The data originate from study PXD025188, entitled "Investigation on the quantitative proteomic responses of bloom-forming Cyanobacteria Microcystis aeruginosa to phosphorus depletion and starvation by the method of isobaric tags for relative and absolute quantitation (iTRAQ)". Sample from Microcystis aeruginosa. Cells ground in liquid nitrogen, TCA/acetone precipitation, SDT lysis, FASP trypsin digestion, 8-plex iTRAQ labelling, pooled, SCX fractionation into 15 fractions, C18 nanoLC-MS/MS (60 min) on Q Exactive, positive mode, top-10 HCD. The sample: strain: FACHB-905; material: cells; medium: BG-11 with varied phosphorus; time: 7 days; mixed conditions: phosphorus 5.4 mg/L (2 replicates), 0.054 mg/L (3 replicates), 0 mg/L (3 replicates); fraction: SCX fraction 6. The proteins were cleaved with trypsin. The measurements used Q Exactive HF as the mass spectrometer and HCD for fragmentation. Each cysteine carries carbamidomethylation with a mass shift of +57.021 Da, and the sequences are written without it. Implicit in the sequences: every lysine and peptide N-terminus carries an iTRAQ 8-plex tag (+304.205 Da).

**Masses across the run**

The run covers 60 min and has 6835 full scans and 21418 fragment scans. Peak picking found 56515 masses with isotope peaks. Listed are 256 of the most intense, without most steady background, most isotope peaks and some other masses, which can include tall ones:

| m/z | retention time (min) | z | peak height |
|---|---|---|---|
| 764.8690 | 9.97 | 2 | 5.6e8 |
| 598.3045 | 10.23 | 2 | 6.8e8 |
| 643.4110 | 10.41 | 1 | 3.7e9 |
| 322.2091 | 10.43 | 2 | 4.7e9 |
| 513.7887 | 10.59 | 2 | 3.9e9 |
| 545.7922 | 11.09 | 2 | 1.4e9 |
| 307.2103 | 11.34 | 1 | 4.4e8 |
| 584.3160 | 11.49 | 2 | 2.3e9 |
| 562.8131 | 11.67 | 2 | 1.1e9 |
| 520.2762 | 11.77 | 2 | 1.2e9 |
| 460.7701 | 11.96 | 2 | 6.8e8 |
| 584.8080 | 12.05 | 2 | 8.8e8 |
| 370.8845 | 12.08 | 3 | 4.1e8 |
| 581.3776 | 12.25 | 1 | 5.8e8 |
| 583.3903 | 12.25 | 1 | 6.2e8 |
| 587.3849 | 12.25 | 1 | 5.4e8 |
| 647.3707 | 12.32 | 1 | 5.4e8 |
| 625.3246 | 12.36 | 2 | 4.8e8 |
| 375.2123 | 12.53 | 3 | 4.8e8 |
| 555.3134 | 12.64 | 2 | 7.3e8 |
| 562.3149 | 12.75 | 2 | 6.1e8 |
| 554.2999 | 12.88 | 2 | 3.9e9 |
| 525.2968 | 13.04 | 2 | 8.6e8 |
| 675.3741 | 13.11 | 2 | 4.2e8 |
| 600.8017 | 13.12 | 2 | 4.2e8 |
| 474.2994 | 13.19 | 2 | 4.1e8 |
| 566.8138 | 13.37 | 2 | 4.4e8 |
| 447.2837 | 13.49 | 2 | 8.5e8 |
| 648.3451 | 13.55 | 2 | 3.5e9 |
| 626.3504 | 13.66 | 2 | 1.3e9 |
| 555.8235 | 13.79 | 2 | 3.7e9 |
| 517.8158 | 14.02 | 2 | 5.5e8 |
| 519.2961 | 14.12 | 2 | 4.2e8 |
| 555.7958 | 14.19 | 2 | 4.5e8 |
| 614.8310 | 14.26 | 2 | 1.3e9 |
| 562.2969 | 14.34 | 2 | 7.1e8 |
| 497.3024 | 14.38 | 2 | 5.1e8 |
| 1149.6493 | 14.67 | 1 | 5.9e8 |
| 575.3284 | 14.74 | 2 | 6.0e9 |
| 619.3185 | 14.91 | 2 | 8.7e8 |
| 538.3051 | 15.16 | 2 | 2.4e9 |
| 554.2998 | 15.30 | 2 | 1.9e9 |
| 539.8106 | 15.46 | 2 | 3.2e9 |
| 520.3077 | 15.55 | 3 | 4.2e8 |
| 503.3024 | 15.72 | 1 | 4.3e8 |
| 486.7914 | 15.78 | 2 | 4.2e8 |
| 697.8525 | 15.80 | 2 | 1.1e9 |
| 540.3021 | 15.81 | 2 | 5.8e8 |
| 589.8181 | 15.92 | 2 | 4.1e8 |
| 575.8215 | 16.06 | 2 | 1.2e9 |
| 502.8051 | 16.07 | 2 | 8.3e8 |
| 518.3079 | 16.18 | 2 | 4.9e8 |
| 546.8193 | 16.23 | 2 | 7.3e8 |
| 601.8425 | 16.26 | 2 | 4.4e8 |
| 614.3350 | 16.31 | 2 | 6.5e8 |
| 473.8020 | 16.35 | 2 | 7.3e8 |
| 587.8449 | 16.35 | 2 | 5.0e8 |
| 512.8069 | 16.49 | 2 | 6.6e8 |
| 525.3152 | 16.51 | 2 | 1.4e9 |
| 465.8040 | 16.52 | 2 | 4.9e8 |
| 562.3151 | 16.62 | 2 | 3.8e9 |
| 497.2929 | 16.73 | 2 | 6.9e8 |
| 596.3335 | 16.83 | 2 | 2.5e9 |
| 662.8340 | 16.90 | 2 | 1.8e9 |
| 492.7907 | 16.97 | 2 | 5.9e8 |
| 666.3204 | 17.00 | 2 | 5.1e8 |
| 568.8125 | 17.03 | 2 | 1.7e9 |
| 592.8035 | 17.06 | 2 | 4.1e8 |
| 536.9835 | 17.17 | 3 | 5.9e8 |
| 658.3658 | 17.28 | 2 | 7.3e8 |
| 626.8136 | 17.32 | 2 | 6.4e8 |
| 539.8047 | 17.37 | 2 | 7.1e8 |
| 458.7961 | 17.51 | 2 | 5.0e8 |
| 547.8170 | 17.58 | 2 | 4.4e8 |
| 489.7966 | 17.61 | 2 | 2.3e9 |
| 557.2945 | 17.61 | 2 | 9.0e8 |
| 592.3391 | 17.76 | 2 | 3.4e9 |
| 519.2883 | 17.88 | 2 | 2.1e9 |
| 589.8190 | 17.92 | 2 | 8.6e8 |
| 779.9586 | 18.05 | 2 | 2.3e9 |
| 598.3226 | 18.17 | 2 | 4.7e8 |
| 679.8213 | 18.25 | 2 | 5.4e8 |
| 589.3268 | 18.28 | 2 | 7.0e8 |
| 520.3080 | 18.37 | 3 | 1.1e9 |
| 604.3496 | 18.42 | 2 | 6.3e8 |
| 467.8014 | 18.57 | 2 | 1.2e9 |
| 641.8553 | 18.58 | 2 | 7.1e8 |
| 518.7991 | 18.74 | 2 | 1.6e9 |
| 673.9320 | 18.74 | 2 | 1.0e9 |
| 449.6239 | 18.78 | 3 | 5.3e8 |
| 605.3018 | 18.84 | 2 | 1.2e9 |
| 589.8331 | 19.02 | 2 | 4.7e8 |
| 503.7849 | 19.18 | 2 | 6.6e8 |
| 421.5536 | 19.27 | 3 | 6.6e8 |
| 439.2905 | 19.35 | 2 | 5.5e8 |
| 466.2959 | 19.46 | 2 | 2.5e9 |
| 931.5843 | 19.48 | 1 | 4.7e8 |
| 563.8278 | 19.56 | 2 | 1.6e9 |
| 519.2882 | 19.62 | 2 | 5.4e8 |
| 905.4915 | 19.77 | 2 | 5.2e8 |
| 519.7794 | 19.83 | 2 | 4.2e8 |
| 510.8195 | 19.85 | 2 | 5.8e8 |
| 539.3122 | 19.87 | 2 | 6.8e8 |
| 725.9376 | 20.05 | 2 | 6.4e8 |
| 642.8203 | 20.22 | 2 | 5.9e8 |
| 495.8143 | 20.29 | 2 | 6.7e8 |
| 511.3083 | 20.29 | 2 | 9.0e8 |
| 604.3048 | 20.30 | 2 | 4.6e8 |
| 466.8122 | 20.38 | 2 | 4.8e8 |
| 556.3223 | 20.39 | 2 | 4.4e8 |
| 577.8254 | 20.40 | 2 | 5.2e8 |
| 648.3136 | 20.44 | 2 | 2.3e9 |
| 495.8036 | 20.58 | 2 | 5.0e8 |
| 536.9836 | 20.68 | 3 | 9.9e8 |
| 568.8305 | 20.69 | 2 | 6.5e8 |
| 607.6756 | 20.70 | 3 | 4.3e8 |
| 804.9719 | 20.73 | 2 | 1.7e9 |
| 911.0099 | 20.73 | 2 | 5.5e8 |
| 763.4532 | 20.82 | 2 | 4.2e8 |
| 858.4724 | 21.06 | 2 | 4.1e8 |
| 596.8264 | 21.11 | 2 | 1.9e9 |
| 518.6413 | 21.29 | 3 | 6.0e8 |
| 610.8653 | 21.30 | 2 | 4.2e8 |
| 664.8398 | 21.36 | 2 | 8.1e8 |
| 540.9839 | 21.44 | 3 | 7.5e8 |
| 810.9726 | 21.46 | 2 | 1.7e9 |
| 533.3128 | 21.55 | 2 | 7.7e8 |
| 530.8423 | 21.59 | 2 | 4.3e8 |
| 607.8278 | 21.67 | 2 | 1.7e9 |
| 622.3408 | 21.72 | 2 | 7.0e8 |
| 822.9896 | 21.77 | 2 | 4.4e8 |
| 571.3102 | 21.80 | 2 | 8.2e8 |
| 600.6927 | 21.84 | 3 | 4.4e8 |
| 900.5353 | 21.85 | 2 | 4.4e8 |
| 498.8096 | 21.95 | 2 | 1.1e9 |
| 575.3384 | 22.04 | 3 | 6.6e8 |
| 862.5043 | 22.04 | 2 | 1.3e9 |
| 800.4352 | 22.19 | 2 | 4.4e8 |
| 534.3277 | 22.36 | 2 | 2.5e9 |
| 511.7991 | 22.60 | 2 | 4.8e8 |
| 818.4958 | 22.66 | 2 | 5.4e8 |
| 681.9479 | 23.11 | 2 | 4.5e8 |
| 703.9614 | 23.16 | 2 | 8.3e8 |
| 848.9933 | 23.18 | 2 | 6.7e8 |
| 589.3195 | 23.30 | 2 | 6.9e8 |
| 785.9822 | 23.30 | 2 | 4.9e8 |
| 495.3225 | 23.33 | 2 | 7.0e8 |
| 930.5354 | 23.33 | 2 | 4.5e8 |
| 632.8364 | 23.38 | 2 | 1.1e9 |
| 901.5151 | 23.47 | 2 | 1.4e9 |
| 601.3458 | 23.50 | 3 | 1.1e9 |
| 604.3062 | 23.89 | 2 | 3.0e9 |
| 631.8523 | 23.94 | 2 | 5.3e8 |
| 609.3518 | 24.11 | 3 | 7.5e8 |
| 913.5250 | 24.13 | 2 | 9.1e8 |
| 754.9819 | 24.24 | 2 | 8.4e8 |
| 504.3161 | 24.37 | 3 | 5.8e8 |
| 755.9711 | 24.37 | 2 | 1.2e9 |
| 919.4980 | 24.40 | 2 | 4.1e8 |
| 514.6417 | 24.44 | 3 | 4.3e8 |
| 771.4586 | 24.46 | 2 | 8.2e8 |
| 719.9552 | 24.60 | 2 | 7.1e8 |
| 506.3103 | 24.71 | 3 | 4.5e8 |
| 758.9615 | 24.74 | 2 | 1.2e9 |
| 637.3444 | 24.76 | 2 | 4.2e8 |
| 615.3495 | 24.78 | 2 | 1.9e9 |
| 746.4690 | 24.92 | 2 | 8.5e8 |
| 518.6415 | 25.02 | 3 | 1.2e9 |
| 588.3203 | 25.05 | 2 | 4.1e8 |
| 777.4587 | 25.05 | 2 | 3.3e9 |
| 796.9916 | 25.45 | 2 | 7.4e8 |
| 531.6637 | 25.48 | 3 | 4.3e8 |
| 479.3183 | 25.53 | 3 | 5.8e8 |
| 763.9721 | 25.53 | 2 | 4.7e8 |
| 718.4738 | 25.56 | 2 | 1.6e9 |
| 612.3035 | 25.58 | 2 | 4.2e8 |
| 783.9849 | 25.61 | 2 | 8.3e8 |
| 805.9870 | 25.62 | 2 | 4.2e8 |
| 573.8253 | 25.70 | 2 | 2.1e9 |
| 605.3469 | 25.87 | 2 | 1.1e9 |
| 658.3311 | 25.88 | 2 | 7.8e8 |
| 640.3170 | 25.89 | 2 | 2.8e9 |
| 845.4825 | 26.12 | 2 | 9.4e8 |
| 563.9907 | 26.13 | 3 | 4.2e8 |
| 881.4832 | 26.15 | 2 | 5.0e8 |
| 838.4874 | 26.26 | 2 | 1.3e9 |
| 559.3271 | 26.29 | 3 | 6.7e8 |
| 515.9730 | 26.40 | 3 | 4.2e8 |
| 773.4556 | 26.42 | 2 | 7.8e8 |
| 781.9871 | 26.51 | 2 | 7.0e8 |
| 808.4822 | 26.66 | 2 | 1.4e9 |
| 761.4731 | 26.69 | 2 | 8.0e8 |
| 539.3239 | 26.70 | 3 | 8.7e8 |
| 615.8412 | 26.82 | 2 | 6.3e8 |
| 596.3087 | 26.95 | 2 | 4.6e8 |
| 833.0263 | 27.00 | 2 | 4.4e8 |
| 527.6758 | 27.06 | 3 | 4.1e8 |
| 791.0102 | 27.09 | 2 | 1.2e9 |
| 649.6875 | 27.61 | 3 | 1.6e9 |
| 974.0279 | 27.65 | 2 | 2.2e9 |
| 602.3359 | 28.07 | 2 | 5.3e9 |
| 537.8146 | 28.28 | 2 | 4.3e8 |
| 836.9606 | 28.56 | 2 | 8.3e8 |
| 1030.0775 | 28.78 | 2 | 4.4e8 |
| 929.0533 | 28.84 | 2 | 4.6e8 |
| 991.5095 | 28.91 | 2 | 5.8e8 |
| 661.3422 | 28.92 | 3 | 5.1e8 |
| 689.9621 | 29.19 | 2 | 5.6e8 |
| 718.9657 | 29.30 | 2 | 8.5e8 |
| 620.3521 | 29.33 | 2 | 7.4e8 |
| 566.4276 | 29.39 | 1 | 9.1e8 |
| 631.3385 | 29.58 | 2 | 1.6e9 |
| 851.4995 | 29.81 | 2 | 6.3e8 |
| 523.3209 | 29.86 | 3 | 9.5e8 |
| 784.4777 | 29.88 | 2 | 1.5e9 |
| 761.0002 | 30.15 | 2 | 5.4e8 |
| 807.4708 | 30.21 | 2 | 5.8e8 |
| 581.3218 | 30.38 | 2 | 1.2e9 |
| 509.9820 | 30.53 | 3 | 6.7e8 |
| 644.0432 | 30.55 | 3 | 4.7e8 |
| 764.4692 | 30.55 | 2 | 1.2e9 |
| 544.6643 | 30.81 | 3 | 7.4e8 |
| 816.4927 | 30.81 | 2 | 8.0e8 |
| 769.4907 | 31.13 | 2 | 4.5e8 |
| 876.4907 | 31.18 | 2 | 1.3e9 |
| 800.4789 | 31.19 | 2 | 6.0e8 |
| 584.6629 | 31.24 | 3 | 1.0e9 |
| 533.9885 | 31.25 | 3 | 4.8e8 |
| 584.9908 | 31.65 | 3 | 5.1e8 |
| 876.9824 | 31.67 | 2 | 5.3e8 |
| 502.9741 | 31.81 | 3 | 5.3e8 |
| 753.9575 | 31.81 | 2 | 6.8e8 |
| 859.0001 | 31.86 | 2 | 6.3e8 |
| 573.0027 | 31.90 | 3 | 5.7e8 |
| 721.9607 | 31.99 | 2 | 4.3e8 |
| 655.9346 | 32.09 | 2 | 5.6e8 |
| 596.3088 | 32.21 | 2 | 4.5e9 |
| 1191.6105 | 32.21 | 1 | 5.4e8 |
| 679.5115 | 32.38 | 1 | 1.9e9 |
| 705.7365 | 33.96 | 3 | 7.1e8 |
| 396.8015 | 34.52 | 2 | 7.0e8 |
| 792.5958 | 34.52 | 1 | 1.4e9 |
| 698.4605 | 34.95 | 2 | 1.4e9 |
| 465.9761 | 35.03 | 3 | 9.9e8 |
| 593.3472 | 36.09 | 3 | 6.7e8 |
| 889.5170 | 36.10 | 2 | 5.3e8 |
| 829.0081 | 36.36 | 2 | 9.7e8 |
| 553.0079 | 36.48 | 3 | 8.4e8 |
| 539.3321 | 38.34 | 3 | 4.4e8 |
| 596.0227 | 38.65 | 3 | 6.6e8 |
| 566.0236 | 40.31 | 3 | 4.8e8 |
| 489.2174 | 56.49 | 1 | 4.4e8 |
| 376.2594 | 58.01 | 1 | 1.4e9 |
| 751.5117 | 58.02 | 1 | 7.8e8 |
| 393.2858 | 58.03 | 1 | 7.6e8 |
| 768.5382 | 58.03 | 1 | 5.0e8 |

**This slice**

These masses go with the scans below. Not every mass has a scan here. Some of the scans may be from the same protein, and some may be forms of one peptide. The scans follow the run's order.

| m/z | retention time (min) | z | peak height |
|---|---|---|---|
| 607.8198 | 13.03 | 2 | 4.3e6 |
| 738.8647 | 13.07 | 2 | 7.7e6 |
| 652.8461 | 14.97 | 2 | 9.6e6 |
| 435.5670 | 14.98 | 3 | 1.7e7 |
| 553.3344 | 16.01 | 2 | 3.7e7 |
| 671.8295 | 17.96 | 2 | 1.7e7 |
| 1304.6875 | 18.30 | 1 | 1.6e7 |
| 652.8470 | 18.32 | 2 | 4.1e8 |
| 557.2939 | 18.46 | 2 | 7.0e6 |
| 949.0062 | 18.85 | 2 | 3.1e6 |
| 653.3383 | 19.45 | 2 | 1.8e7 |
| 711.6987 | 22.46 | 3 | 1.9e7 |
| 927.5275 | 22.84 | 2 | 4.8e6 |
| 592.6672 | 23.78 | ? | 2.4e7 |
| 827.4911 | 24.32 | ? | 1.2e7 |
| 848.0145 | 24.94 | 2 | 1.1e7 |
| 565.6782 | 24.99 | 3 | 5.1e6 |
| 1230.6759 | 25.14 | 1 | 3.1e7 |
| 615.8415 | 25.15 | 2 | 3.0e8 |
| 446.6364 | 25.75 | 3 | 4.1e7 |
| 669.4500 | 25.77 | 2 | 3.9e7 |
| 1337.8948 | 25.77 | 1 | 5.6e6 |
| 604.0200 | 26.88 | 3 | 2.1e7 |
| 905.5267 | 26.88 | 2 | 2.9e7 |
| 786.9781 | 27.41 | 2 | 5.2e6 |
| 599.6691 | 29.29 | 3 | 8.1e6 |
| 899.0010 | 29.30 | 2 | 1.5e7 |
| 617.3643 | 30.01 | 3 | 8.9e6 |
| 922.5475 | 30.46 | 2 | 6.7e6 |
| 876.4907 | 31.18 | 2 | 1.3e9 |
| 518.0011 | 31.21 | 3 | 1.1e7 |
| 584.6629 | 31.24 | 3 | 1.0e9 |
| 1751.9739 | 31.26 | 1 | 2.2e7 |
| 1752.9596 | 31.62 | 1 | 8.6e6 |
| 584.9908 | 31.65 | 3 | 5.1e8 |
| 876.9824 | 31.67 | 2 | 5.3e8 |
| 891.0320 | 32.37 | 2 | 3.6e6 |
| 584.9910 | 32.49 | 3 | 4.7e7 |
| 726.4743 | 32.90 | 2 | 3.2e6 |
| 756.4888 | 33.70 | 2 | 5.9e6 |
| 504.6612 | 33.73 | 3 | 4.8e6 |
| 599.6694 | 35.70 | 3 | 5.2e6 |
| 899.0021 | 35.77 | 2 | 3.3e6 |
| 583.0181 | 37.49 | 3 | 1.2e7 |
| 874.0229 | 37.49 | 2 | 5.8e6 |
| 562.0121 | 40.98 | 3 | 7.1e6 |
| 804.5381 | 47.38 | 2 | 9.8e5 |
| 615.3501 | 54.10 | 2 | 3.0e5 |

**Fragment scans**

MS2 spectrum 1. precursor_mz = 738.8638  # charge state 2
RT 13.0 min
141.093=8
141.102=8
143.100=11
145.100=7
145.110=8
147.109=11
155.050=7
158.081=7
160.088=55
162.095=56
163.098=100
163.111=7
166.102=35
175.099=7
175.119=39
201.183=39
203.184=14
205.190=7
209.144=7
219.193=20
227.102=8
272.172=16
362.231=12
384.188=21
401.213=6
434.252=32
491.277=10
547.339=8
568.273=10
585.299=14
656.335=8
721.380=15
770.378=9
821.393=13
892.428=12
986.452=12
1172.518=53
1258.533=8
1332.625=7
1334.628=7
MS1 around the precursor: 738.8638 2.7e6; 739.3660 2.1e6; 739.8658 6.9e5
Annotation:
y1: 175.12
y3: 401.21
y5: 585.30
y6: 656.34
y7: 770.38
y9: 986.45
b1: 362.23
b2: 491.28
b5: 821.39
b6: 892.43
y3-NH3: 384.19
y5-NH3: 568.27
Call: GESENAPSPER
Assignment confidence: high
Protein: Translation initiation factor IF-2 (infB, B0JU67)

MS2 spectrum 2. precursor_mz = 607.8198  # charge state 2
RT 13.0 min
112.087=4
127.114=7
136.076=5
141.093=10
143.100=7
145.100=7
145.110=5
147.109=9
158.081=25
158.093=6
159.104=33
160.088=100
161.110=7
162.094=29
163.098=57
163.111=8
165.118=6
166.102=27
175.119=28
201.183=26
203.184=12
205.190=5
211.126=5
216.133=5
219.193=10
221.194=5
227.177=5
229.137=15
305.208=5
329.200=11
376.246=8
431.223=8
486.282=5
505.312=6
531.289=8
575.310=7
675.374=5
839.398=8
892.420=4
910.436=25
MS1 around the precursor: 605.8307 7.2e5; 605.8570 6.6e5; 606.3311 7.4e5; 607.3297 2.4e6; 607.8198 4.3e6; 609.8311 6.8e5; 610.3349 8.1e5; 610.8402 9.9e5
Annotation:
y1: 175.12
y8: 839.40
b1: 376.25
b5: 675.37
y1-NH3: 158.09
imm(R-NH3): 112.09
imm(Y): 136.08
Call: AGGNAYTTR
Assignment confidence: low
Protein: Phycobilisome core component (apcF, B0JFY1), if the peptide is right

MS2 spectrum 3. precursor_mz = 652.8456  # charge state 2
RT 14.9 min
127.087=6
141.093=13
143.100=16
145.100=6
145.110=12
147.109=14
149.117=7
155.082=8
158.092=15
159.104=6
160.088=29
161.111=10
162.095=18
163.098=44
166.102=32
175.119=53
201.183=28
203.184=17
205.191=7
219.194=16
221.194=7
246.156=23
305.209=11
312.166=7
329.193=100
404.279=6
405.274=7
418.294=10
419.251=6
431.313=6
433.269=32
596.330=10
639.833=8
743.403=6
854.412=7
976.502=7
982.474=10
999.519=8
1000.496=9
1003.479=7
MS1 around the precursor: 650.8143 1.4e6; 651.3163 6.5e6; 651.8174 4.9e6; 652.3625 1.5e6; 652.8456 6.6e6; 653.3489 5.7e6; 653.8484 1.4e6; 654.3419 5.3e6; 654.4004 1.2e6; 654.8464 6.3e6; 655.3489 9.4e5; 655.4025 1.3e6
Annotation:
y1: 175.12
y2: 246.16
b1: 433.27
b2: 596.33
b3: 743.40
y1-NH3: 158.09
y3-H2O: 329.19
y8-H2O: 854.41
a1: 405.27
Call: QYFASGTAR
Assignment confidence: fairly high
Alternative assignments: QYFASGATR, very low
Protein: Phycobilisome core component (apcF, B0JFY1)

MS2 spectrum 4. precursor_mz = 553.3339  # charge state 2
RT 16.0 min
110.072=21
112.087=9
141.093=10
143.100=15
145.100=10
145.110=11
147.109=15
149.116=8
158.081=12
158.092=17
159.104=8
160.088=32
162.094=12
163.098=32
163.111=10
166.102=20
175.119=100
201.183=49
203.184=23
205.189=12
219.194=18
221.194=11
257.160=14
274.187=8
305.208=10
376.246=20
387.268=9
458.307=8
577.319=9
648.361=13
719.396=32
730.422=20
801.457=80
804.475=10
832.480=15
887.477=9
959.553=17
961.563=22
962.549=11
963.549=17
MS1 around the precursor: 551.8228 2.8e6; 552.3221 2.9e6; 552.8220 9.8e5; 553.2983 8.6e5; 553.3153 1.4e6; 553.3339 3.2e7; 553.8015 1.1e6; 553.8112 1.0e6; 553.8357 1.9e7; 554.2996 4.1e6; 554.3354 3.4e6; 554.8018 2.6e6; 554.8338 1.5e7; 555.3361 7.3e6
Annotation:
y1: 175.12
y2: 274.19
y3: 387.27
y4: 458.31
y7: 730.42
b1: 376.25
b3: 577.32
b4: 648.36
b5: 719.40
b6: 832.48
y1-NH3: 158.09
y2-NH3: 257.16
imm(R-NH3): 112.09
Call: ANSAALVR
Assignment confidence: high
Protein: Phycobilisome core component (apcF, B0JFY1)

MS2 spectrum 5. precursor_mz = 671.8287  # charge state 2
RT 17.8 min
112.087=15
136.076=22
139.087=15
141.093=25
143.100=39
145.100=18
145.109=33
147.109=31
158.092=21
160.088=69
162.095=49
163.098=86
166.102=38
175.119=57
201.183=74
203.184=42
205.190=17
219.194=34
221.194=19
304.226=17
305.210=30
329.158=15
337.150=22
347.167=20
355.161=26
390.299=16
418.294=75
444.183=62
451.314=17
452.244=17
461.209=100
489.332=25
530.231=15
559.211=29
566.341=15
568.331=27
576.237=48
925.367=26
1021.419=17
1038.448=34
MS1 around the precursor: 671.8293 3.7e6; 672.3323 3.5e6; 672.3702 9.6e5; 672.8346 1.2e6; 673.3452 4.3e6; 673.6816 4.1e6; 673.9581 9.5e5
Annotation:
y4: 461.21
y5: 576.24
y8: 925.37
b1: 418.29
b2: 489.33
y4-NH3: 444.18
y5-NH3: 559.21
a1: 390.30
internal-DGR: 329.16
imm(R-NH3): 112.09
imm(Y): 136.08
tag ion: 305.21
Call: LAYDDGRDN
Assignment confidence: high
Protein: Porin type major outer membrane protein (MAE_27990, B0JJH9)

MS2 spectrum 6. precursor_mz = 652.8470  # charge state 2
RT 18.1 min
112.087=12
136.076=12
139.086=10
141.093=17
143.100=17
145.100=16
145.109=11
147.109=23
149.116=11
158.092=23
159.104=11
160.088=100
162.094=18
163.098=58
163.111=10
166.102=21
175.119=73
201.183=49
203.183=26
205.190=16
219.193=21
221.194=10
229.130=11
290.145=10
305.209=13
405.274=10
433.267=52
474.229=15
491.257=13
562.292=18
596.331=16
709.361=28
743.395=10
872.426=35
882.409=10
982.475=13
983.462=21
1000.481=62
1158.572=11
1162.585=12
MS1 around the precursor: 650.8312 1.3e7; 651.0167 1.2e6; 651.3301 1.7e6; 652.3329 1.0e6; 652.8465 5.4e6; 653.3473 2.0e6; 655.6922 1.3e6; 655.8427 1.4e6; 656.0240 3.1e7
The same precursor as scan 3, but 3 min later. Shared peaks include that scan's b1, b2, b3 and y1.
Annotation:
y1: 175.12
y5: 491.26
y6: 562.29
y7: 709.36
y8: 872.43
b1: 433.27
b2: 596.33
b3: 743.40
y1-NH3: 158.09
y2-NH3: 229.13
y5-NH3: 474.23
a1: 405.27
imm(R-NH3): 112.09
imm(Y): 136.08
tag ion: 305.21
Call: QYFASGTAR
Assignment confidence: fairly high
Alternative assignments: QYFASGATR, very low
Protein: Phycobilisome core component (apcF, B0JFY1)

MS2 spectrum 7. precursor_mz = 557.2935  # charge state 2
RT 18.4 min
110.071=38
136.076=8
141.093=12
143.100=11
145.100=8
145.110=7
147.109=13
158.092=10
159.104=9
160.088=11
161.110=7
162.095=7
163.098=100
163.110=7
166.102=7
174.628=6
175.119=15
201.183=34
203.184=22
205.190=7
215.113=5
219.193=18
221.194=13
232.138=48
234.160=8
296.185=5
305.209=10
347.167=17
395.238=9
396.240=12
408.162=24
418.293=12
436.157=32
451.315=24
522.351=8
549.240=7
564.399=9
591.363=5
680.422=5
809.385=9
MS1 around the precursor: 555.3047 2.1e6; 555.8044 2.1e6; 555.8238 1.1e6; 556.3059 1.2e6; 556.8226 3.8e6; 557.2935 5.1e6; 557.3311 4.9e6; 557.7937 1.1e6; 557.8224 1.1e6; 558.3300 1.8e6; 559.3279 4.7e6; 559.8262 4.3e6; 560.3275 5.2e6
Relative to scan 5, this peptide measures about 229.07 Da lighter. The peaks in common include scan 5's b1. Shifted by that mass: that scan's y4 to 232.14 (y2 here), y5 to 347.17 (y3 here).
Annotation:
y1: 175.12
y2: 232.14
y3: 347.17
b1: 418.29
y1-NH3: 158.09
y2-NH3: 215.11
imm(Y): 136.08
Call: LAYDDGR
Assignment confidence: fairly high
Protein: Porin type major outer membrane protein (MAE_27990, B0JJH9)

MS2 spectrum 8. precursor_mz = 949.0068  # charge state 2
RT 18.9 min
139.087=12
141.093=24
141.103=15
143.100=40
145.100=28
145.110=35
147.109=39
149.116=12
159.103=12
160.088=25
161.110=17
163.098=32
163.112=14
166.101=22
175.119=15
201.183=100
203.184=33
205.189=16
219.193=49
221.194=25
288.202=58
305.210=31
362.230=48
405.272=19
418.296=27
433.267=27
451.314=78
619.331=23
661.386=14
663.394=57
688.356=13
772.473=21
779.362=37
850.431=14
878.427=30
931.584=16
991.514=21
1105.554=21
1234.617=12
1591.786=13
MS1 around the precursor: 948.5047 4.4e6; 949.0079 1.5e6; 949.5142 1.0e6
Annotation:
y1: 451.31
y3: 663.39
b1: 362.23
b2: 433.27
b4: 619.33
b5: 779.36
b6: 878.43
b7: 991.51
b8: 1105.55
a2: 405.27
a6: 850.43
tag ion: 305.21
Call: GAGECVINQPDK via the M+1 peak
Assignment confidence: high
Protein: Putative carotenoid oxygenase (MAE_09040, B0JRH6)

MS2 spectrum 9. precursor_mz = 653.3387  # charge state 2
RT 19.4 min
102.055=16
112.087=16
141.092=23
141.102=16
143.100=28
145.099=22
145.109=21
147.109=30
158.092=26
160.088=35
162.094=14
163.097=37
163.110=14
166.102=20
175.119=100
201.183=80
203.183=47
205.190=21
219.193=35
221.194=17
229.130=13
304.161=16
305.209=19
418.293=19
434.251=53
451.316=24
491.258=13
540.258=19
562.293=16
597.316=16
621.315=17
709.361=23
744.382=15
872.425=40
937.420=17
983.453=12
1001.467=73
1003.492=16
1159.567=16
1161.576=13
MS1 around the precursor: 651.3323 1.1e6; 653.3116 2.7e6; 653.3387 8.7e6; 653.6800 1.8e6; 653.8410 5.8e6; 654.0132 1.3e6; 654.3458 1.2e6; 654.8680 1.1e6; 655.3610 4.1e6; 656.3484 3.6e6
Relative to scan 6, this peptide measures about 0.98 Da heavier. The peaks in common include that scan's y1, y5, y6, y7 and y8. Moved by the same mass: that scan's b1 to 434.25, b2 to 597.32, b3 to 744.38.
Annotation:
y1: 175.12
y5: 491.26
y6: 562.29
y7: 709.36
y8: 872.43
b1: 434.25
b2: 597.32
b3: 744.38
y1-NH3: 158.09
y2-NH3: 229.13
imm(R-NH3): 112.09
Call: Q[Deamidated]YFASGTAR
Assignment confidence: high
Protein: Phycobilisome core component (apcF, B0JFY1)

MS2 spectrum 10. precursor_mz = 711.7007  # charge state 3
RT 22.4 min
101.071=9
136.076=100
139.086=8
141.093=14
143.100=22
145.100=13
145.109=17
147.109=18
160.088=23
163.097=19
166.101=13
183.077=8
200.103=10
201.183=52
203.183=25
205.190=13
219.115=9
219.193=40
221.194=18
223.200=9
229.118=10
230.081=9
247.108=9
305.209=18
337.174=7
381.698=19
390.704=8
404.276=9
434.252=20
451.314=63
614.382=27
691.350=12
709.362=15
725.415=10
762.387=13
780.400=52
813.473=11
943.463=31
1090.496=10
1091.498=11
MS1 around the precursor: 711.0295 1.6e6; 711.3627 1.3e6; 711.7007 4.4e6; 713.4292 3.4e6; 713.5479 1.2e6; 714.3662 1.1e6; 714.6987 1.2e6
Annotation:
y1: 451.31
y2: 614.38
y4: 813.47
y10^2: 762.39
b1: 434.25
b4: 709.36
b7: 1090.50
y3-NH3: 725.42
b4-H2O: 691.35
imm(Q): 101.07
imm(Y): 136.08
tag ion: 305.21
b7+i: 1091.50
Call: ESSTSYMVEAQYK via the M+2 peak
Assignment confidence: high
Protein: Porin type major outer membrane protein (MAE_27990, B0JJH9)

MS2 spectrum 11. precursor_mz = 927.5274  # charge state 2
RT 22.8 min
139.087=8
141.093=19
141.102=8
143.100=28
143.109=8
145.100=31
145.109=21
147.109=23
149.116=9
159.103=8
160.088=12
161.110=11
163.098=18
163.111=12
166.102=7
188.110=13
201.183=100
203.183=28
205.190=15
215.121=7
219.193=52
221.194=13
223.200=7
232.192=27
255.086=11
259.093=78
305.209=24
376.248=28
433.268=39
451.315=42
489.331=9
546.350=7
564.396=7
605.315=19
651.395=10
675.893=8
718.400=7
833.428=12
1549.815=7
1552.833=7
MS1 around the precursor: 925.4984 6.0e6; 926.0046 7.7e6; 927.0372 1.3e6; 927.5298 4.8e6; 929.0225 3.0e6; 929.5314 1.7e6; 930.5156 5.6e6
Annotation:
y1: 451.32
y2: 564.40
b1: 433.27
b3: 605.32
b4: 718.40
b5: 833.43
tag ion: 305.21
Call: QGDLN[Deamidated]GGTQILK via the M+1 peak
Assignment confidence: medium
Alternative assignments: QGDLN[Deamidated]GGTQ[Deamidated]ILK, very low
Protein: Periplasmic protein (MAE_14270, B0JU61)

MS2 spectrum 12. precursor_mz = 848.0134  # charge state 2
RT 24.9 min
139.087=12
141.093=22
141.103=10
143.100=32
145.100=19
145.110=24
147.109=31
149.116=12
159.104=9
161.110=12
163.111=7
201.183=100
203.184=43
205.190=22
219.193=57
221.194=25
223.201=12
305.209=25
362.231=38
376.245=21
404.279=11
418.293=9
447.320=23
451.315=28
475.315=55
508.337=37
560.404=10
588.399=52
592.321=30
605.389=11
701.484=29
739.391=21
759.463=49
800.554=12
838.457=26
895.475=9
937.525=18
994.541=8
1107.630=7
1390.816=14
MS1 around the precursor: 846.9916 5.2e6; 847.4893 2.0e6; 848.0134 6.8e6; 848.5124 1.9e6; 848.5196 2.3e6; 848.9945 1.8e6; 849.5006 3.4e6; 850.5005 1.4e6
Annotation:
y1: 451.32
y2: 508.34
y6: 895.48
y7: 994.54
y8: 1107.63
b1: 362.23
b2: 475.32
b3: 588.40
b4: 701.48
b5: 800.55
a2: 447.32
a3: 560.40
tag ion: 305.21
Call: GLIIVNTGDGK
Assignment confidence: high
Protein: Cob(I)alamin adenosyltransferase (cobO, B0JWG6)

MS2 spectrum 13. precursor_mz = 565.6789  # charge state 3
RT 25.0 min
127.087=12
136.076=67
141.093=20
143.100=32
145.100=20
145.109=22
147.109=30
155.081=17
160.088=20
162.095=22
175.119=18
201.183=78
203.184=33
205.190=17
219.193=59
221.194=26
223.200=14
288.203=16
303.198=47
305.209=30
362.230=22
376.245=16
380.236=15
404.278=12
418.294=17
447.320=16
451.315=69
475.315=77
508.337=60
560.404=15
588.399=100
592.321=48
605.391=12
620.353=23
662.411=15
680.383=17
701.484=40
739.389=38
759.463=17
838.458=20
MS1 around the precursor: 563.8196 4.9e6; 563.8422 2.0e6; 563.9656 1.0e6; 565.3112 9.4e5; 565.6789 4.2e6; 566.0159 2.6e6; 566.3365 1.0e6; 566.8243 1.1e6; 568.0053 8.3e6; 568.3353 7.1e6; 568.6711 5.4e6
Same neutral mass as scan 12, in a different charge state and at about the same time. Shared peaks include that scan's b1, b2, b3, b4, y1 and y2.
Annotation:
y1: 451.32
y2: 508.34
y4: 680.38
b1: 362.23
b2: 475.32
b3: 588.40
b4: 701.48
a2: 447.32
a3: 560.40
tag ion: 305.21
Call: GLIIVNTGDGK
Assignment confidence: high
Protein: Cob(I)alamin adenosyltransferase (cobO, B0JWG6)

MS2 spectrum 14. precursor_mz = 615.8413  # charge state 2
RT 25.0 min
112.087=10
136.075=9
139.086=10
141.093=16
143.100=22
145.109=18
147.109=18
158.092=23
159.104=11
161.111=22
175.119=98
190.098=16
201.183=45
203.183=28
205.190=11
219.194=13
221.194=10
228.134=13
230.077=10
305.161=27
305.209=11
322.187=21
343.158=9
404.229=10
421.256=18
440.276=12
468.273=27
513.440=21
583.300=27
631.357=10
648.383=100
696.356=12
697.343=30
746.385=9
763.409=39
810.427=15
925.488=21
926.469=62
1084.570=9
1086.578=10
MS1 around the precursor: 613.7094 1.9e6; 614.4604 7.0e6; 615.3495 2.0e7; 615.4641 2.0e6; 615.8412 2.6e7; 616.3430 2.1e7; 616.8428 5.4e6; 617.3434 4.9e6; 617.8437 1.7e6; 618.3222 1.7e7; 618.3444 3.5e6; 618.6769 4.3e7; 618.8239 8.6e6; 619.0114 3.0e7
Annotation:
y1: 175.12
y2: 322.19
y3: 421.26
y5: 648.38
y6: 763.41
b1: 468.27
b2: 583.30
b3: 697.34
b4: 810.43
y1-NH3: 158.09
y2-NH3: 305.16
y3-NH3: 404.23
y5-NH3: 631.36
y6-NH3: 746.39
a1: 440.28
internal-NI: 228.13
internal-N[Deamidated]N: 230.08
internal-N[Deamidated]NI: 343.16
imm(R-NH3): 112.09
imm(Y): 136.08
Call: YN[Deamidated]NIVFR
Assignment confidence: high
Protein: Porin type major outer membrane protein (MAE_27990, B0JJH9)

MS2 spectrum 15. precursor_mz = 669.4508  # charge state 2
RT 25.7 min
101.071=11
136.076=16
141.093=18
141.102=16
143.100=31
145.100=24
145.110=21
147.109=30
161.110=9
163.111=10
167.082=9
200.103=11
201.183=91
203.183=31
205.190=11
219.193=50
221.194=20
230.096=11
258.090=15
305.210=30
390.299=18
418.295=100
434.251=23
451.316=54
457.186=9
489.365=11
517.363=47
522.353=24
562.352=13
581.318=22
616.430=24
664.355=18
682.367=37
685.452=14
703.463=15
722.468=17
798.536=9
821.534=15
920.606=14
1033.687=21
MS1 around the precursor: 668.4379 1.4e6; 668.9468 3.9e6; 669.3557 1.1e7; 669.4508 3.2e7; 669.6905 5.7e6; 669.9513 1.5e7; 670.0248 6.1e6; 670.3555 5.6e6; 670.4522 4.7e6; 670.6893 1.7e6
Annotation:
y1: 451.32
y2: 522.35
y4: 722.47
y5: 821.53
y6: 920.61
b1: 418.30
b2: 517.36
b3: 616.43
b4: 703.46
b4-H2O: 685.45
b5-H2O: 798.54
a1: 390.30
a2: 489.37
tag ion: 305.21
Call: LVVSIAK
Assignment confidence: high
Protein: RNA polymerase sigma factor SigA (sigA, B0JGK3)

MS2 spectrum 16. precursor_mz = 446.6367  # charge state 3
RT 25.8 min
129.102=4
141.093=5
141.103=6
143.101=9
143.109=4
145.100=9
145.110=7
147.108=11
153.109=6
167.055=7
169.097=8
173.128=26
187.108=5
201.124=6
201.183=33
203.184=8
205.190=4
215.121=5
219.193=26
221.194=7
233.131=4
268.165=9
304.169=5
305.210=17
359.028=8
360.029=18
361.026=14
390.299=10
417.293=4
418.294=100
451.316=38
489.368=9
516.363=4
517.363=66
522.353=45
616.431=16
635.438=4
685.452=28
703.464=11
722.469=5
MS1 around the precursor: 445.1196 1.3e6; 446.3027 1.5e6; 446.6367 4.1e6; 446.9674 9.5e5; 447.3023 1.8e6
Same neutral mass as scan 15, at another charge and at about the same time. Shared peaks include that scan's b1, b2, b3, b4, y1, y2 and y4.
Annotation:
y1: 451.32
y2: 522.35
y3: 635.44
y4: 722.47
b1: 418.29
b2: 517.36
b3: 616.43
b4: 703.46
b4-H2O: 685.45
a1: 390.30
a2: 489.37
internal-VS-H2O: 169.10
internal-SI-CO: 173.13
internal-VS: 187.11
internal-SI: 201.12
tag ion: 305.21
Call: LVVSIAK
Assignment confidence: high
Protein: RNA polymerase sigma factor SigA (sigA, B0JGK3)

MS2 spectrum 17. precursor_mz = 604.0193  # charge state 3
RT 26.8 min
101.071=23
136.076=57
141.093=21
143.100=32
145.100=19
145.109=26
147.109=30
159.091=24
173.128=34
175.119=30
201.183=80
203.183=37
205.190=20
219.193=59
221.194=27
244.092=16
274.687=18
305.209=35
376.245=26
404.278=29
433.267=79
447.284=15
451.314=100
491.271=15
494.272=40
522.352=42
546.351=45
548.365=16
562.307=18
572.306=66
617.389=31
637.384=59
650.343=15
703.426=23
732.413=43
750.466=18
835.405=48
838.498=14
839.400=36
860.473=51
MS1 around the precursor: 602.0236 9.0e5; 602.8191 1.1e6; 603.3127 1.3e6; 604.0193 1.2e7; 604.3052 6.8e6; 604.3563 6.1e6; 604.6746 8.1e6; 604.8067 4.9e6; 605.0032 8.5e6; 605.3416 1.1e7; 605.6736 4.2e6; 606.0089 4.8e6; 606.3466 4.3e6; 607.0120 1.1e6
Annotation:
y1: 451.31
y2: 522.35
y3: 637.38
y4: 750.47
b1: 433.27
b2: 546.35
b3: 617.39
b4: 732.41
b5: 860.47
imm(Q): 101.07
tag ion: 305.21
Call: QLADQLSLDAK
Assignment confidence: high
Protein: Carrier domain-containing protein (MAE_22960, B0JGB3)

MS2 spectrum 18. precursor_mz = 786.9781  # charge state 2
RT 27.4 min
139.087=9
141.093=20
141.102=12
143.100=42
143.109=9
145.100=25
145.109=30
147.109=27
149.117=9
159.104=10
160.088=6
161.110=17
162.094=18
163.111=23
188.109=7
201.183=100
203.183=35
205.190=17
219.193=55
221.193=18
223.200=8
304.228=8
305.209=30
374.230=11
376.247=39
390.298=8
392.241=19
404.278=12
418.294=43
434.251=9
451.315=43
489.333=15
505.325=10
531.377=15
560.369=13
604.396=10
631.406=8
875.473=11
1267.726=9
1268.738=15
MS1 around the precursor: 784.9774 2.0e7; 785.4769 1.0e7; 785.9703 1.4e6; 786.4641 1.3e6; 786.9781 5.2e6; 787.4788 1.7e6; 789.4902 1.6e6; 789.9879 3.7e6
Annotation:
y1: 451.32
b1: 392.24
b2: 505.33
b3: 604.40
Call: SIVAGSVFGK
Assignment confidence: very low
Protein: Translation initiation factor IF-2 (infB, B0JU67), if the peptide is right

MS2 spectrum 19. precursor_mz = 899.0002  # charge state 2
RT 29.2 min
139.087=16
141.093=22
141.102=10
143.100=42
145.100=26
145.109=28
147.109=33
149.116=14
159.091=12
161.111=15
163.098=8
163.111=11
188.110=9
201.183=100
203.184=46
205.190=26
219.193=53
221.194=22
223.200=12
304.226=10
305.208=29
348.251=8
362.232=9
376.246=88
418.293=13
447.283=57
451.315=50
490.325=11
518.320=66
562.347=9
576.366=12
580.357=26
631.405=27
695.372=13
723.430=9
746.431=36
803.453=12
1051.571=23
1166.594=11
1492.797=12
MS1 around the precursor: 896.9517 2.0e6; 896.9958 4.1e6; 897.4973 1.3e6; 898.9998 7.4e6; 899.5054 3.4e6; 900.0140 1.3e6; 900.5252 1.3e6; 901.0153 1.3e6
Annotation:
y1: 451.32
y2: 580.36
y6: 1051.57
y7: 1166.59
b1: 376.25
b2: 447.28
b3: 518.32
b4: 631.41
b5: 746.43
b6: 803.45
y2-H2O: 562.35
a1: 348.25
a3: 490.33
imm(W): 159.09
tag ion: 305.21
Call: AAALN[Deamidated]GWIDEK
Assignment confidence: high
Protein: Delta-aminolevulinic acid dehydratase (hemB, B0JQT0)

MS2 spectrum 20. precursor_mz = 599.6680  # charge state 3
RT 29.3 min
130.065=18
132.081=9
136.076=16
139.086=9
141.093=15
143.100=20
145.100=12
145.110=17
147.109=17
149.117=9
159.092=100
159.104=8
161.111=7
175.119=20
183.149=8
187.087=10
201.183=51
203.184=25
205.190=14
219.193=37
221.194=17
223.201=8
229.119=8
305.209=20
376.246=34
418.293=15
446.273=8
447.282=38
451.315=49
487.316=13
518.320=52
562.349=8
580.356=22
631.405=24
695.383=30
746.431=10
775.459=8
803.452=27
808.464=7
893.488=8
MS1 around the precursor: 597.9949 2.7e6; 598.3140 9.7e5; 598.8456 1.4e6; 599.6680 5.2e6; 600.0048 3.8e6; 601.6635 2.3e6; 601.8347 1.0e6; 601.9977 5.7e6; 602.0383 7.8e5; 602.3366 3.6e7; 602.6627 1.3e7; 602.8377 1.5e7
Same neutral mass as scan 19, at another charge and at about the same time. Recurring here: scan 19's b1, b2, b3, b4, b5, b6, y1 and y2.
Annotation:
y1: 451.32
y2: 580.36
y3: 695.38
y4: 808.46
b1: 376.25
b2: 447.28
b3: 518.32
b4: 631.41
b5: 746.43
b6: 803.45
y2-H2O: 562.35
a6: 775.46
internal-LN[Deamidated]: 229.12
imm(W): 159.09
tag ion: 305.21
Call: AAALN[Deamidated]GWIDEK
Assignment confidence: high
Protein: Delta-aminolevulinic acid dehydratase (hemB, B0JQT0)

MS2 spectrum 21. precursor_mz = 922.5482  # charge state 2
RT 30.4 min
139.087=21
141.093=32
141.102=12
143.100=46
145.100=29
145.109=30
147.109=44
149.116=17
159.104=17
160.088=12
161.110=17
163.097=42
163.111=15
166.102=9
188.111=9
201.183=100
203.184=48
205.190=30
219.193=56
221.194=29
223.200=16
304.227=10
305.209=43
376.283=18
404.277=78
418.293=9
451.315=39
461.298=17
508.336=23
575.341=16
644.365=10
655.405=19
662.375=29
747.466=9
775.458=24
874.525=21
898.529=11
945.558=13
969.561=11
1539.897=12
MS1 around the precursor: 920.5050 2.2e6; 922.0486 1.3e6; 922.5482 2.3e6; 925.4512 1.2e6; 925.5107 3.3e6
Annotation:
y1: 451.32
y2: 508.34
y3: 655.41
y6: 898.53
y7: 969.56
b1: 404.28
b2: 461.30
a1: 376.28
tag ion: 305.21
Call: VGDSIVAGSVFGK
Assignment confidence: fairly high
Protein: Translation initiation factor IF-2 (infB, B0JU67)

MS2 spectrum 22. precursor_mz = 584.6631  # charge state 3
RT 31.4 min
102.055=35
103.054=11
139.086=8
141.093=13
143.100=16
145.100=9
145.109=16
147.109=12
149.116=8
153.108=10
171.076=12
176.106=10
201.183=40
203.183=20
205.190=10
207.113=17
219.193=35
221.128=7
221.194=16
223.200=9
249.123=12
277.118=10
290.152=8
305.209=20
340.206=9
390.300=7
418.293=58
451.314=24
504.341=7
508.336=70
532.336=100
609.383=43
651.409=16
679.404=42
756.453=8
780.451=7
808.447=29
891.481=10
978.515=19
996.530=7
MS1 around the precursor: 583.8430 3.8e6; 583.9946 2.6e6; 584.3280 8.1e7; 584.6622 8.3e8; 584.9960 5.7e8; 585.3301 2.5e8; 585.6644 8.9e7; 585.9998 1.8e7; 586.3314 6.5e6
Annotation:
y1: 451.31
y2: 508.34
y3: 609.38
y4: 756.45
b1: 418.29
b2: 532.34
b3: 679.40
b4: 808.45
b6: 996.53
b5-H2O: 891.48
b6-H2O: 978.52
a1: 390.30
a2: 504.34
a3: 651.41
a4: 780.45
internal-FT-CO: 221.13
internal-FT: 249.12
internal-FE: 277.12
imm(E): 102.06
tag ion: 305.21
Call: LNFETSFTGK
Assignment confidence: high
Protein: Porin type major outer membrane protein (MAE_27990, B0JJH9)

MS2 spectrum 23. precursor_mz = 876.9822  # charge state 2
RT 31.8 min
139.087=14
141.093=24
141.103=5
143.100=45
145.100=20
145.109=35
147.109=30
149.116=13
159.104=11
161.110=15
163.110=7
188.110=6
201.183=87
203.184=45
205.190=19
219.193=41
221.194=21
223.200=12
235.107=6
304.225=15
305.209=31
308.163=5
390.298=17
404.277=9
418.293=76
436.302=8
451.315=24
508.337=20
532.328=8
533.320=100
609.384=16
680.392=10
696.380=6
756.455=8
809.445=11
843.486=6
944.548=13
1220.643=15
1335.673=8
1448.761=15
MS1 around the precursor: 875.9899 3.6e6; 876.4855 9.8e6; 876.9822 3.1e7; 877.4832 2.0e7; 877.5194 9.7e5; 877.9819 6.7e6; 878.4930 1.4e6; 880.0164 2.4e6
Against scan 22, this peptide measures about 0.98 Da heavier. The peaks in common include that scan's b1, y1, y2, y3 and y4. Shifted by that mass: scan 22's b2 to 533.32, b3 to 680.39, b4 to 809.45.
Annotation:
y1: 451.32
y2: 508.34
y3: 609.38
y4: 756.46
y5: 843.49
y6: 944.55
y8: 1220.64
y9: 1335.67
b1: 418.29
b2: 533.32
b3: 680.39
b4: 809.45
a1: 390.30
tag ion: 305.21
Call: LN[Deamidated]FETSFTGK
Assignment confidence: high
Protein: Porin type major outer membrane protein (MAE_27990, B0JJH9)

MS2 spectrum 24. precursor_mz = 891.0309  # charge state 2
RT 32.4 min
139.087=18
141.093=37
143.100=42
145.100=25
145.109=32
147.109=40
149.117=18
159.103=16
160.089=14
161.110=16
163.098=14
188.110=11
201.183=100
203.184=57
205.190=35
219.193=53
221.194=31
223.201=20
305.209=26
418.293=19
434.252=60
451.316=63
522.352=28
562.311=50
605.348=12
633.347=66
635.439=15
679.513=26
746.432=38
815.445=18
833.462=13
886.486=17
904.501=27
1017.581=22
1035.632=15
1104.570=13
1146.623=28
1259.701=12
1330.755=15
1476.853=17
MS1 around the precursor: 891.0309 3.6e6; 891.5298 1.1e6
Annotation:
y1: 451.32
y2: 522.35
y3: 635.44
y7: 1035.63
b1: 434.25
b2: 562.31
b3: 633.35
b4: 746.43
b5: 833.46
b6: 904.50
b7: 1017.58
b8: 1146.62
b9: 1259.70
b10: 1330.76
b5-H2O: 815.45
b6-H2O: 886.49
a3: 605.35
tag ion: 305.21
Call: EQAISALELAK
Assignment confidence: high
Protein: DUF433 domain-containing protein (MAE_47150, B0JUT9)

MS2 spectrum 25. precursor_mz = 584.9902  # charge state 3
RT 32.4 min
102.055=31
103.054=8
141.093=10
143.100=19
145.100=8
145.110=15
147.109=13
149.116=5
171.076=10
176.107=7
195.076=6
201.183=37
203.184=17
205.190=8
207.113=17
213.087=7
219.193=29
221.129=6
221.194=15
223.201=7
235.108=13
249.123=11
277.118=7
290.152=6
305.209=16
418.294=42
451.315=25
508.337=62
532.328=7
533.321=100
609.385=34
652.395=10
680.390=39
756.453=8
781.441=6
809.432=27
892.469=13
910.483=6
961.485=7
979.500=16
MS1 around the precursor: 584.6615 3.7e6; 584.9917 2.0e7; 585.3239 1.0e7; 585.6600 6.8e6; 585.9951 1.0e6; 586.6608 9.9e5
The same neutral mass as scan 23, at another charge. Recurring here: scan 23's b1, b2, b3, b4, y1, y2, y3 and y4.
Annotation:
y1: 451.32
y2: 508.34
y3: 609.39
y4: 756.45
b1: 418.29
b2: 533.32
b3: 680.39
b4: 809.43
b5: 910.48
b5-H2O: 892.47
b6-H2O: 979.50
a3: 652.40
a4: 781.44
internal-SF-CO: 207.11
internal-FT-CO: 221.13
internal-SF: 235.11
internal-FT: 249.12
internal-FE: 277.12
imm(E): 102.06
tag ion: 305.21
Call: LN[Deamidated]FETSFTGK
Assignment confidence: high
Protein: Porin type major outer membrane protein (MAE_27990, B0JJH9)

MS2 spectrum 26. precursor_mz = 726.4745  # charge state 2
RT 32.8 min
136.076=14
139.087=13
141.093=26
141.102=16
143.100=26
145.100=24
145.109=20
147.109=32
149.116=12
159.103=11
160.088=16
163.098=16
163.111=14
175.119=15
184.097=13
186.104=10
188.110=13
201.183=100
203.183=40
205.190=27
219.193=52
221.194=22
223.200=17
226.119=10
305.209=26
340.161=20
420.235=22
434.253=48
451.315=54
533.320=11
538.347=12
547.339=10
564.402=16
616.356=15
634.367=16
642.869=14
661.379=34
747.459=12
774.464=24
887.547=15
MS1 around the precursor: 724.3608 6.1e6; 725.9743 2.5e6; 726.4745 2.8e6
Annotation:
y1: 451.32
y2: 564.40
b1: 434.25
b2: 547.34
b3: 661.38
b4: 774.46
b5: 887.55
Call: ELNLILK via the M+1 peak
Assignment confidence: fairly high
Protein: Translation initiation factor IF-2 (infB, B0JU67)

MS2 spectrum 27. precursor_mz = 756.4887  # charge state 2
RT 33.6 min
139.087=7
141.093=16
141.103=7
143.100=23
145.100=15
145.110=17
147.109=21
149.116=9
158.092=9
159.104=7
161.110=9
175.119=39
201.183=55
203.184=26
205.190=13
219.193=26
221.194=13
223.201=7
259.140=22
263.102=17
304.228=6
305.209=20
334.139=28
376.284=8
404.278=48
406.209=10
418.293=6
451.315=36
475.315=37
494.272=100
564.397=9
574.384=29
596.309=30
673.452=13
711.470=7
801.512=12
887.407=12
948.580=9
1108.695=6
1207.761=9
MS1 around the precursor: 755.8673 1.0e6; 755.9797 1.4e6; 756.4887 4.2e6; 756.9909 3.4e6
Annotation:
y1: 451.32
y2: 564.40
y3: 711.47
y7: 1108.70
b1: 404.28
b2: 475.32
b3: 574.38
b4: 673.45
b5: 801.51
b6: 948.58
a1: 376.28
tag ion: 305.21
Call: VAVVQFIK
Assignment confidence: high
Protein: Cob(I)alamin adenosyltransferase (cobO, B0JWG6)

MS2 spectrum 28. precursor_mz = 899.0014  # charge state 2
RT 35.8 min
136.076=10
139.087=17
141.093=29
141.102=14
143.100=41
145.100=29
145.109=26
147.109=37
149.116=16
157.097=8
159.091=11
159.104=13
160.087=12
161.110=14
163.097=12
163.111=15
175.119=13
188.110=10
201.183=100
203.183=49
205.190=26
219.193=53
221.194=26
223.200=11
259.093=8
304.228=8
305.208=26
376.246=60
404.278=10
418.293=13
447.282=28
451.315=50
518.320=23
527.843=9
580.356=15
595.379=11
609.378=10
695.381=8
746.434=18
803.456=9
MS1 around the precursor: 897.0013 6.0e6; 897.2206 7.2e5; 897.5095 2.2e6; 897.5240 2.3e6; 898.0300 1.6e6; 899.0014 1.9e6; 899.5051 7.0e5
Same precursor as scan 19, but 7 min later. Shared peaks include scan 19's b1, b2, b3, b5, b6, y1 and y2.
Annotation:
y1: 451.32
y2: 580.36
y3: 695.38
b1: 376.25
b2: 447.28
b3: 518.32
b5: 746.43
b6: 803.46
imm(W): 159.09
tag ion: 305.21
Call: AAALN[Deamidated]GWIDEK
Assignment confidence: fairly high
Protein: Delta-aminolevulinic acid dehydratase (hemB, B0JQT0)

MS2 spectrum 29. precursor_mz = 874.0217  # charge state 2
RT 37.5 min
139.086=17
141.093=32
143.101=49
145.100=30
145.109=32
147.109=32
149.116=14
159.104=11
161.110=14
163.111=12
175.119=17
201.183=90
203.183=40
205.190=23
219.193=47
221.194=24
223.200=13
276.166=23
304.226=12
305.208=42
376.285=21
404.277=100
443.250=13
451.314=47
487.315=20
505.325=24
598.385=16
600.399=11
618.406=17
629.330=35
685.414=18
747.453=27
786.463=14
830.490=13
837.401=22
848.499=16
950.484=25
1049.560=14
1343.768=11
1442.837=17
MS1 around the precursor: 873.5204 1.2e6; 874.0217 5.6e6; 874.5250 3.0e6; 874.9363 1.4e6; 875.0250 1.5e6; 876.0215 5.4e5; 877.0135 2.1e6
Annotation:
y1: 451.31
y2: 598.39
y3: 685.41
y4: 786.46
y9: 1343.77
b1: 404.28
b2: 505.33
b3: 618.41
b4: 747.45
b5: 848.50
b2-H2O: 487.32
b3-H2O: 600.40
b5-H2O: 830.49
a1: 376.29
tag ion: 305.21
Call: VTLETLTSFK
Assignment confidence: high
Protein: Delta-aminolevulinic acid dehydratase (hemB, B0JQT0)

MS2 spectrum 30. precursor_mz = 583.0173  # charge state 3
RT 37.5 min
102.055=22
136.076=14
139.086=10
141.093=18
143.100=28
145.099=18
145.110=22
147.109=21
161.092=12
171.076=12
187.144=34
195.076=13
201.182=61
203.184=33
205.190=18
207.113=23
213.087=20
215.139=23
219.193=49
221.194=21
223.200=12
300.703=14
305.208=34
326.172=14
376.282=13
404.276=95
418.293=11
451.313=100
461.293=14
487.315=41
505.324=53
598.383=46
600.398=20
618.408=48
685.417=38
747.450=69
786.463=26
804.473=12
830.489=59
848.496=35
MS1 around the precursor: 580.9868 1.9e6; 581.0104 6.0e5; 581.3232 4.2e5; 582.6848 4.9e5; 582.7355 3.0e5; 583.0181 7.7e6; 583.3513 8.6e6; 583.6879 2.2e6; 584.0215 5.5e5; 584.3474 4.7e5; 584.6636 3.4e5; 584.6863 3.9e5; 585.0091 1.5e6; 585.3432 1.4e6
The same neutral mass as scan 29, at another charge and at about the same time. Recurring here: scan 29's b2, b3, b4, b5, y1, y2, y3 and y4.
Annotation:
y1: 451.31
y2: 598.38
y3: 685.42
y4: 786.46
b1: 404.28
b2: 505.32
b3: 618.41
b4: 747.45
b5: 848.50
b2-H2O: 487.32
b3-H2O: 600.40
b5-H2O: 830.49
a1: 376.28
internal-TL-CO: 187.14
internal-TL: 215.14
imm(E): 102.06
tag ion: 305.21
Call: VTLETLTSFK
Assignment confidence: high
Protein: Delta-aminolevulinic acid dehydratase (hemB, B0JQT0)

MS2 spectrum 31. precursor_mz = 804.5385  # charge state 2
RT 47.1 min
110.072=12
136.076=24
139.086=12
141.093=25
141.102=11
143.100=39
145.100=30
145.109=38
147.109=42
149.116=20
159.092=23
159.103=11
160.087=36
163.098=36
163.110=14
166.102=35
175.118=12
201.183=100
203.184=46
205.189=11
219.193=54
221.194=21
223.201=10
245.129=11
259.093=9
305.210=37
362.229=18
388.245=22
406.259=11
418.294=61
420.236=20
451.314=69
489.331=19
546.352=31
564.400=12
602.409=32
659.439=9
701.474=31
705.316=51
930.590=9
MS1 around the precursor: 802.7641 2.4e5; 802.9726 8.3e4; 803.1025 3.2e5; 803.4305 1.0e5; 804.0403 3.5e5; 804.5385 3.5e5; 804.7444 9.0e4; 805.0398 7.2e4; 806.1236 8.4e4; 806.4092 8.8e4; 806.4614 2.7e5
Annotation:
y1: 451.31
y2: 564.40
b1: 418.29
b2: 546.35
b3: 659.44
b6: 930.59
tag ion: 305.21
Call: LQLASLLLK via the M+1 peak
Assignment confidence: high
Protein: Periplasmic protein (MAE_14270, B0JU61)

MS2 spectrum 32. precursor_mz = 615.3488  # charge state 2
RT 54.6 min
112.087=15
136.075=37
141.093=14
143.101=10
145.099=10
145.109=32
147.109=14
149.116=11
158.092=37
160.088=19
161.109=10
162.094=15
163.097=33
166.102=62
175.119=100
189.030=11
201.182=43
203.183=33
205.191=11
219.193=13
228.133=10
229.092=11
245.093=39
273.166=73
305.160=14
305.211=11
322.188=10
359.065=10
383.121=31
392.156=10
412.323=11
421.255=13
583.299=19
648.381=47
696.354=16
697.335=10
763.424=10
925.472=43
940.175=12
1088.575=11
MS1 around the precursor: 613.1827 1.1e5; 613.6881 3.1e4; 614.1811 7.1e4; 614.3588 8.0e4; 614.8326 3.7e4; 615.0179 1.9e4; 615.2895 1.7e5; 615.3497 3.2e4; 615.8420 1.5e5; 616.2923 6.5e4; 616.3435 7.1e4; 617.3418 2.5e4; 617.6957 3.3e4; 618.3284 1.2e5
Relative to scan 14, this peptide measures about 0.99 Da lighter. Recurring here: that scan's y1, y2, y3 and y5. Shifted by that mass: that scan's b3 to 696.35.
Annotation:
y1: 175.12
y2: 322.19
y3: 421.26
y5: 648.38
b3: 696.35
y1-NH3: 158.09
y2-NH3: 305.16
imm(R-NH3): 112.09
imm(Y): 136.08
tag ion: 305.21
Call: YNNIVFR
Assignment confidence: medium
Protein: Porin type major outer membrane protein (MAE_27990, B0JJH9), if the peptide is right

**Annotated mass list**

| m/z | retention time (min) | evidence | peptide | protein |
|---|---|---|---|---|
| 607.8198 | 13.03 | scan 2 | AGGNAYTTR (uncertain) | apcF, if the peptide is right |
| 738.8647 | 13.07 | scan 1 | GESENAPSPER | infB |
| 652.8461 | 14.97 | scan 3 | QYFASGTAR | apcF |
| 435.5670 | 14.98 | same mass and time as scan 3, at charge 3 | QYFASGTAR | apcF |
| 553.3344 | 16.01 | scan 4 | ANSAALVR | apcF |
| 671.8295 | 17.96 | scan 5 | LAYDDGRDN | Porin type major outer membrane protein (B0JJH9) |
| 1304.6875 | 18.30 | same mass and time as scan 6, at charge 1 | QYFASGTAR | apcF |
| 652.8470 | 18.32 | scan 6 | QYFASGTAR | apcF |
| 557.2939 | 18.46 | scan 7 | LAYDDGR | Porin type major outer membrane protein (B0JJH9) |
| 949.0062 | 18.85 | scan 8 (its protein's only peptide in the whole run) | GAGECVINQPDK via the M+1 peak | Putative carotenoid oxygenase (B0JRH6) (rests on one peptide) |
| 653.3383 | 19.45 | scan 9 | Q[Deamidated]YFASGTAR | apcF |
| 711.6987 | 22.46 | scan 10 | ESSTSYMVEAQYK via the M+2 peak | Porin type major outer membrane protein (B0JJH9) |
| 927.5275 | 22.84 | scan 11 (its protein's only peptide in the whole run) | QGDLN[Deamidated]GGTQILK via the M+1 peak (uncertain) | Periplasmic protein (B0JU61) (rests on one peptide) |
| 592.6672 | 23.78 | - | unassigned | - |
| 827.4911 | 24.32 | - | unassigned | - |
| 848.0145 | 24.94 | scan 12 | GLIIVNTGDGK | cobO |
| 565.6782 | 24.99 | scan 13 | GLIIVNTGDGK | cobO |
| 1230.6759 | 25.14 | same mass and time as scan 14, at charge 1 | YN[Deamidated]NIVFR | Porin type major outer membrane protein (B0JJH9) |
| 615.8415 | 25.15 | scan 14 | YN[Deamidated]NIVFR | Porin type major outer membrane protein (B0JJH9) |
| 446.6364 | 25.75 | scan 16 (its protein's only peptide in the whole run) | LVVSIAK | sigA (rests on one peptide) |
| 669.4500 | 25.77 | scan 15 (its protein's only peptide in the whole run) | LVVSIAK | sigA (rests on one peptide) |
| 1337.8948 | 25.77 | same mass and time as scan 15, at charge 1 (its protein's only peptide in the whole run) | LVVSIAK | sigA (rests on one peptide) |
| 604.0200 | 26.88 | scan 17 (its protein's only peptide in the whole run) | QLADQLSLDAK | Carrier domain-containing protein (B0JGB3) (rests on one peptide) |
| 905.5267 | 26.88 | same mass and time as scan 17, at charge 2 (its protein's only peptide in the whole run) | QLADQLSLDAK | Carrier domain-containing protein (B0JGB3) (rests on one peptide) |
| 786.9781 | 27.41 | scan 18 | SIVAGSVFGK (only a guess) | infB, if the peptide is right |
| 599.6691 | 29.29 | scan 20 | AAALN[Deamidated]GWIDEK | hemB |
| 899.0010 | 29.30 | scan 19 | AAALN[Deamidated]GWIDEK | hemB |
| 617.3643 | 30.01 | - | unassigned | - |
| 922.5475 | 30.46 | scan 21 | VGDSIVAGSVFGK | infB |
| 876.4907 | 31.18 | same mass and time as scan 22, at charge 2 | LNFETSFTGK | Porin type major outer membrane protein (B0JJH9) |
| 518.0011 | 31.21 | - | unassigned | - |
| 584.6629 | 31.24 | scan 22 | LNFETSFTGK | Porin type major outer membrane protein (B0JJH9) |
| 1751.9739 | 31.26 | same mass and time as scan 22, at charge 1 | LNFETSFTGK | Porin type major outer membrane protein (B0JJH9) |
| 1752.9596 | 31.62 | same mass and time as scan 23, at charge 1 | LN[Deamidated]FETSFTGK | Porin type major outer membrane protein (B0JJH9) |
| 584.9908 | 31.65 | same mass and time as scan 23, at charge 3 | LN[Deamidated]FETSFTGK | Porin type major outer membrane protein (B0JJH9) |
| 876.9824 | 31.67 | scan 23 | LN[Deamidated]FETSFTGK | Porin type major outer membrane protein (B0JJH9) |
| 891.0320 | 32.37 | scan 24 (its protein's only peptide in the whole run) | EQAISALELAK | DUF433 domain-containing protein (B0JUT9) (rests on one peptide) |
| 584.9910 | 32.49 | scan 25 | LN[Deamidated]FETSFTGK | Porin type major outer membrane protein (B0JJH9) |
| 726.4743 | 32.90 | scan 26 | ELNLILK via the M+1 peak | infB |
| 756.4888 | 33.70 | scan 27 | VAVVQFIK | cobO |
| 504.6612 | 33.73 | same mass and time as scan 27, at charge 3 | VAVVQFIK | cobO |
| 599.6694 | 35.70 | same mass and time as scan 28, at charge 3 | AAALN[Deamidated]GWIDEK | hemB |
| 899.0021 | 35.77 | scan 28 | AAALN[Deamidated]GWIDEK | hemB |
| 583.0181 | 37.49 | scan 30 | VTLETLTSFK | hemB |
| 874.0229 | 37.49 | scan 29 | VTLETLTSFK | hemB |
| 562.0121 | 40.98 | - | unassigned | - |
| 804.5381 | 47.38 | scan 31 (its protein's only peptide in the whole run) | LQLASLLLK via the M+1 peak | Periplasmic protein (B0JU61) (rests on one peptide) |
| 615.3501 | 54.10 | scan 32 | YNNIVFR (uncertain) | Porin type major outer membrane protein (B0JJH9), if the peptide is right |

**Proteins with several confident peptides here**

- Scans 1, 21 and 26: 3 peptides of Translation initiation factor IF-2 (infB, B0JU67). These scans cover residues 210-220, 710-722 and 808-814 of its 1010 residues. Scan 18 may belong here too.
- Scans 3, 4, 6 and 9: 2 peptides of Phycobilisome core component (apcF, B0JFY1). These scans cover residues 29-37 and 46-53 of its 169 residues. Scan 2 may belong here too.
- Scans 5, 7, 10, 14, 22, 23 and 25: 5 peptides of Porin type major outer membrane protein (MAE_27990, B0JJH9). These scans cover residues 231-240, 269-277, 333-339 and 511-523 of its 560 residues. Scan 32 may belong here too.
- Scans 11 and 31: 2 peptides of Periplasmic protein (MAE_14270, B0JU61). These scans cover residues 214-234 of its 363 residues.
- Scans 12, 13 and 27: 2 peptides of Cob(I)alamin adenosyltransferase (cobO, B0JWG6). These scans cover residues 31-41 and 61-68 of its 201 residues.
- Scans 19, 20, 28, 29 and 30: 2 peptides of Delta-aminolevulinic acid dehydratase (hemB, B0JQT0). These scans cover residues 285-295 and 297-306 of its 328 residues.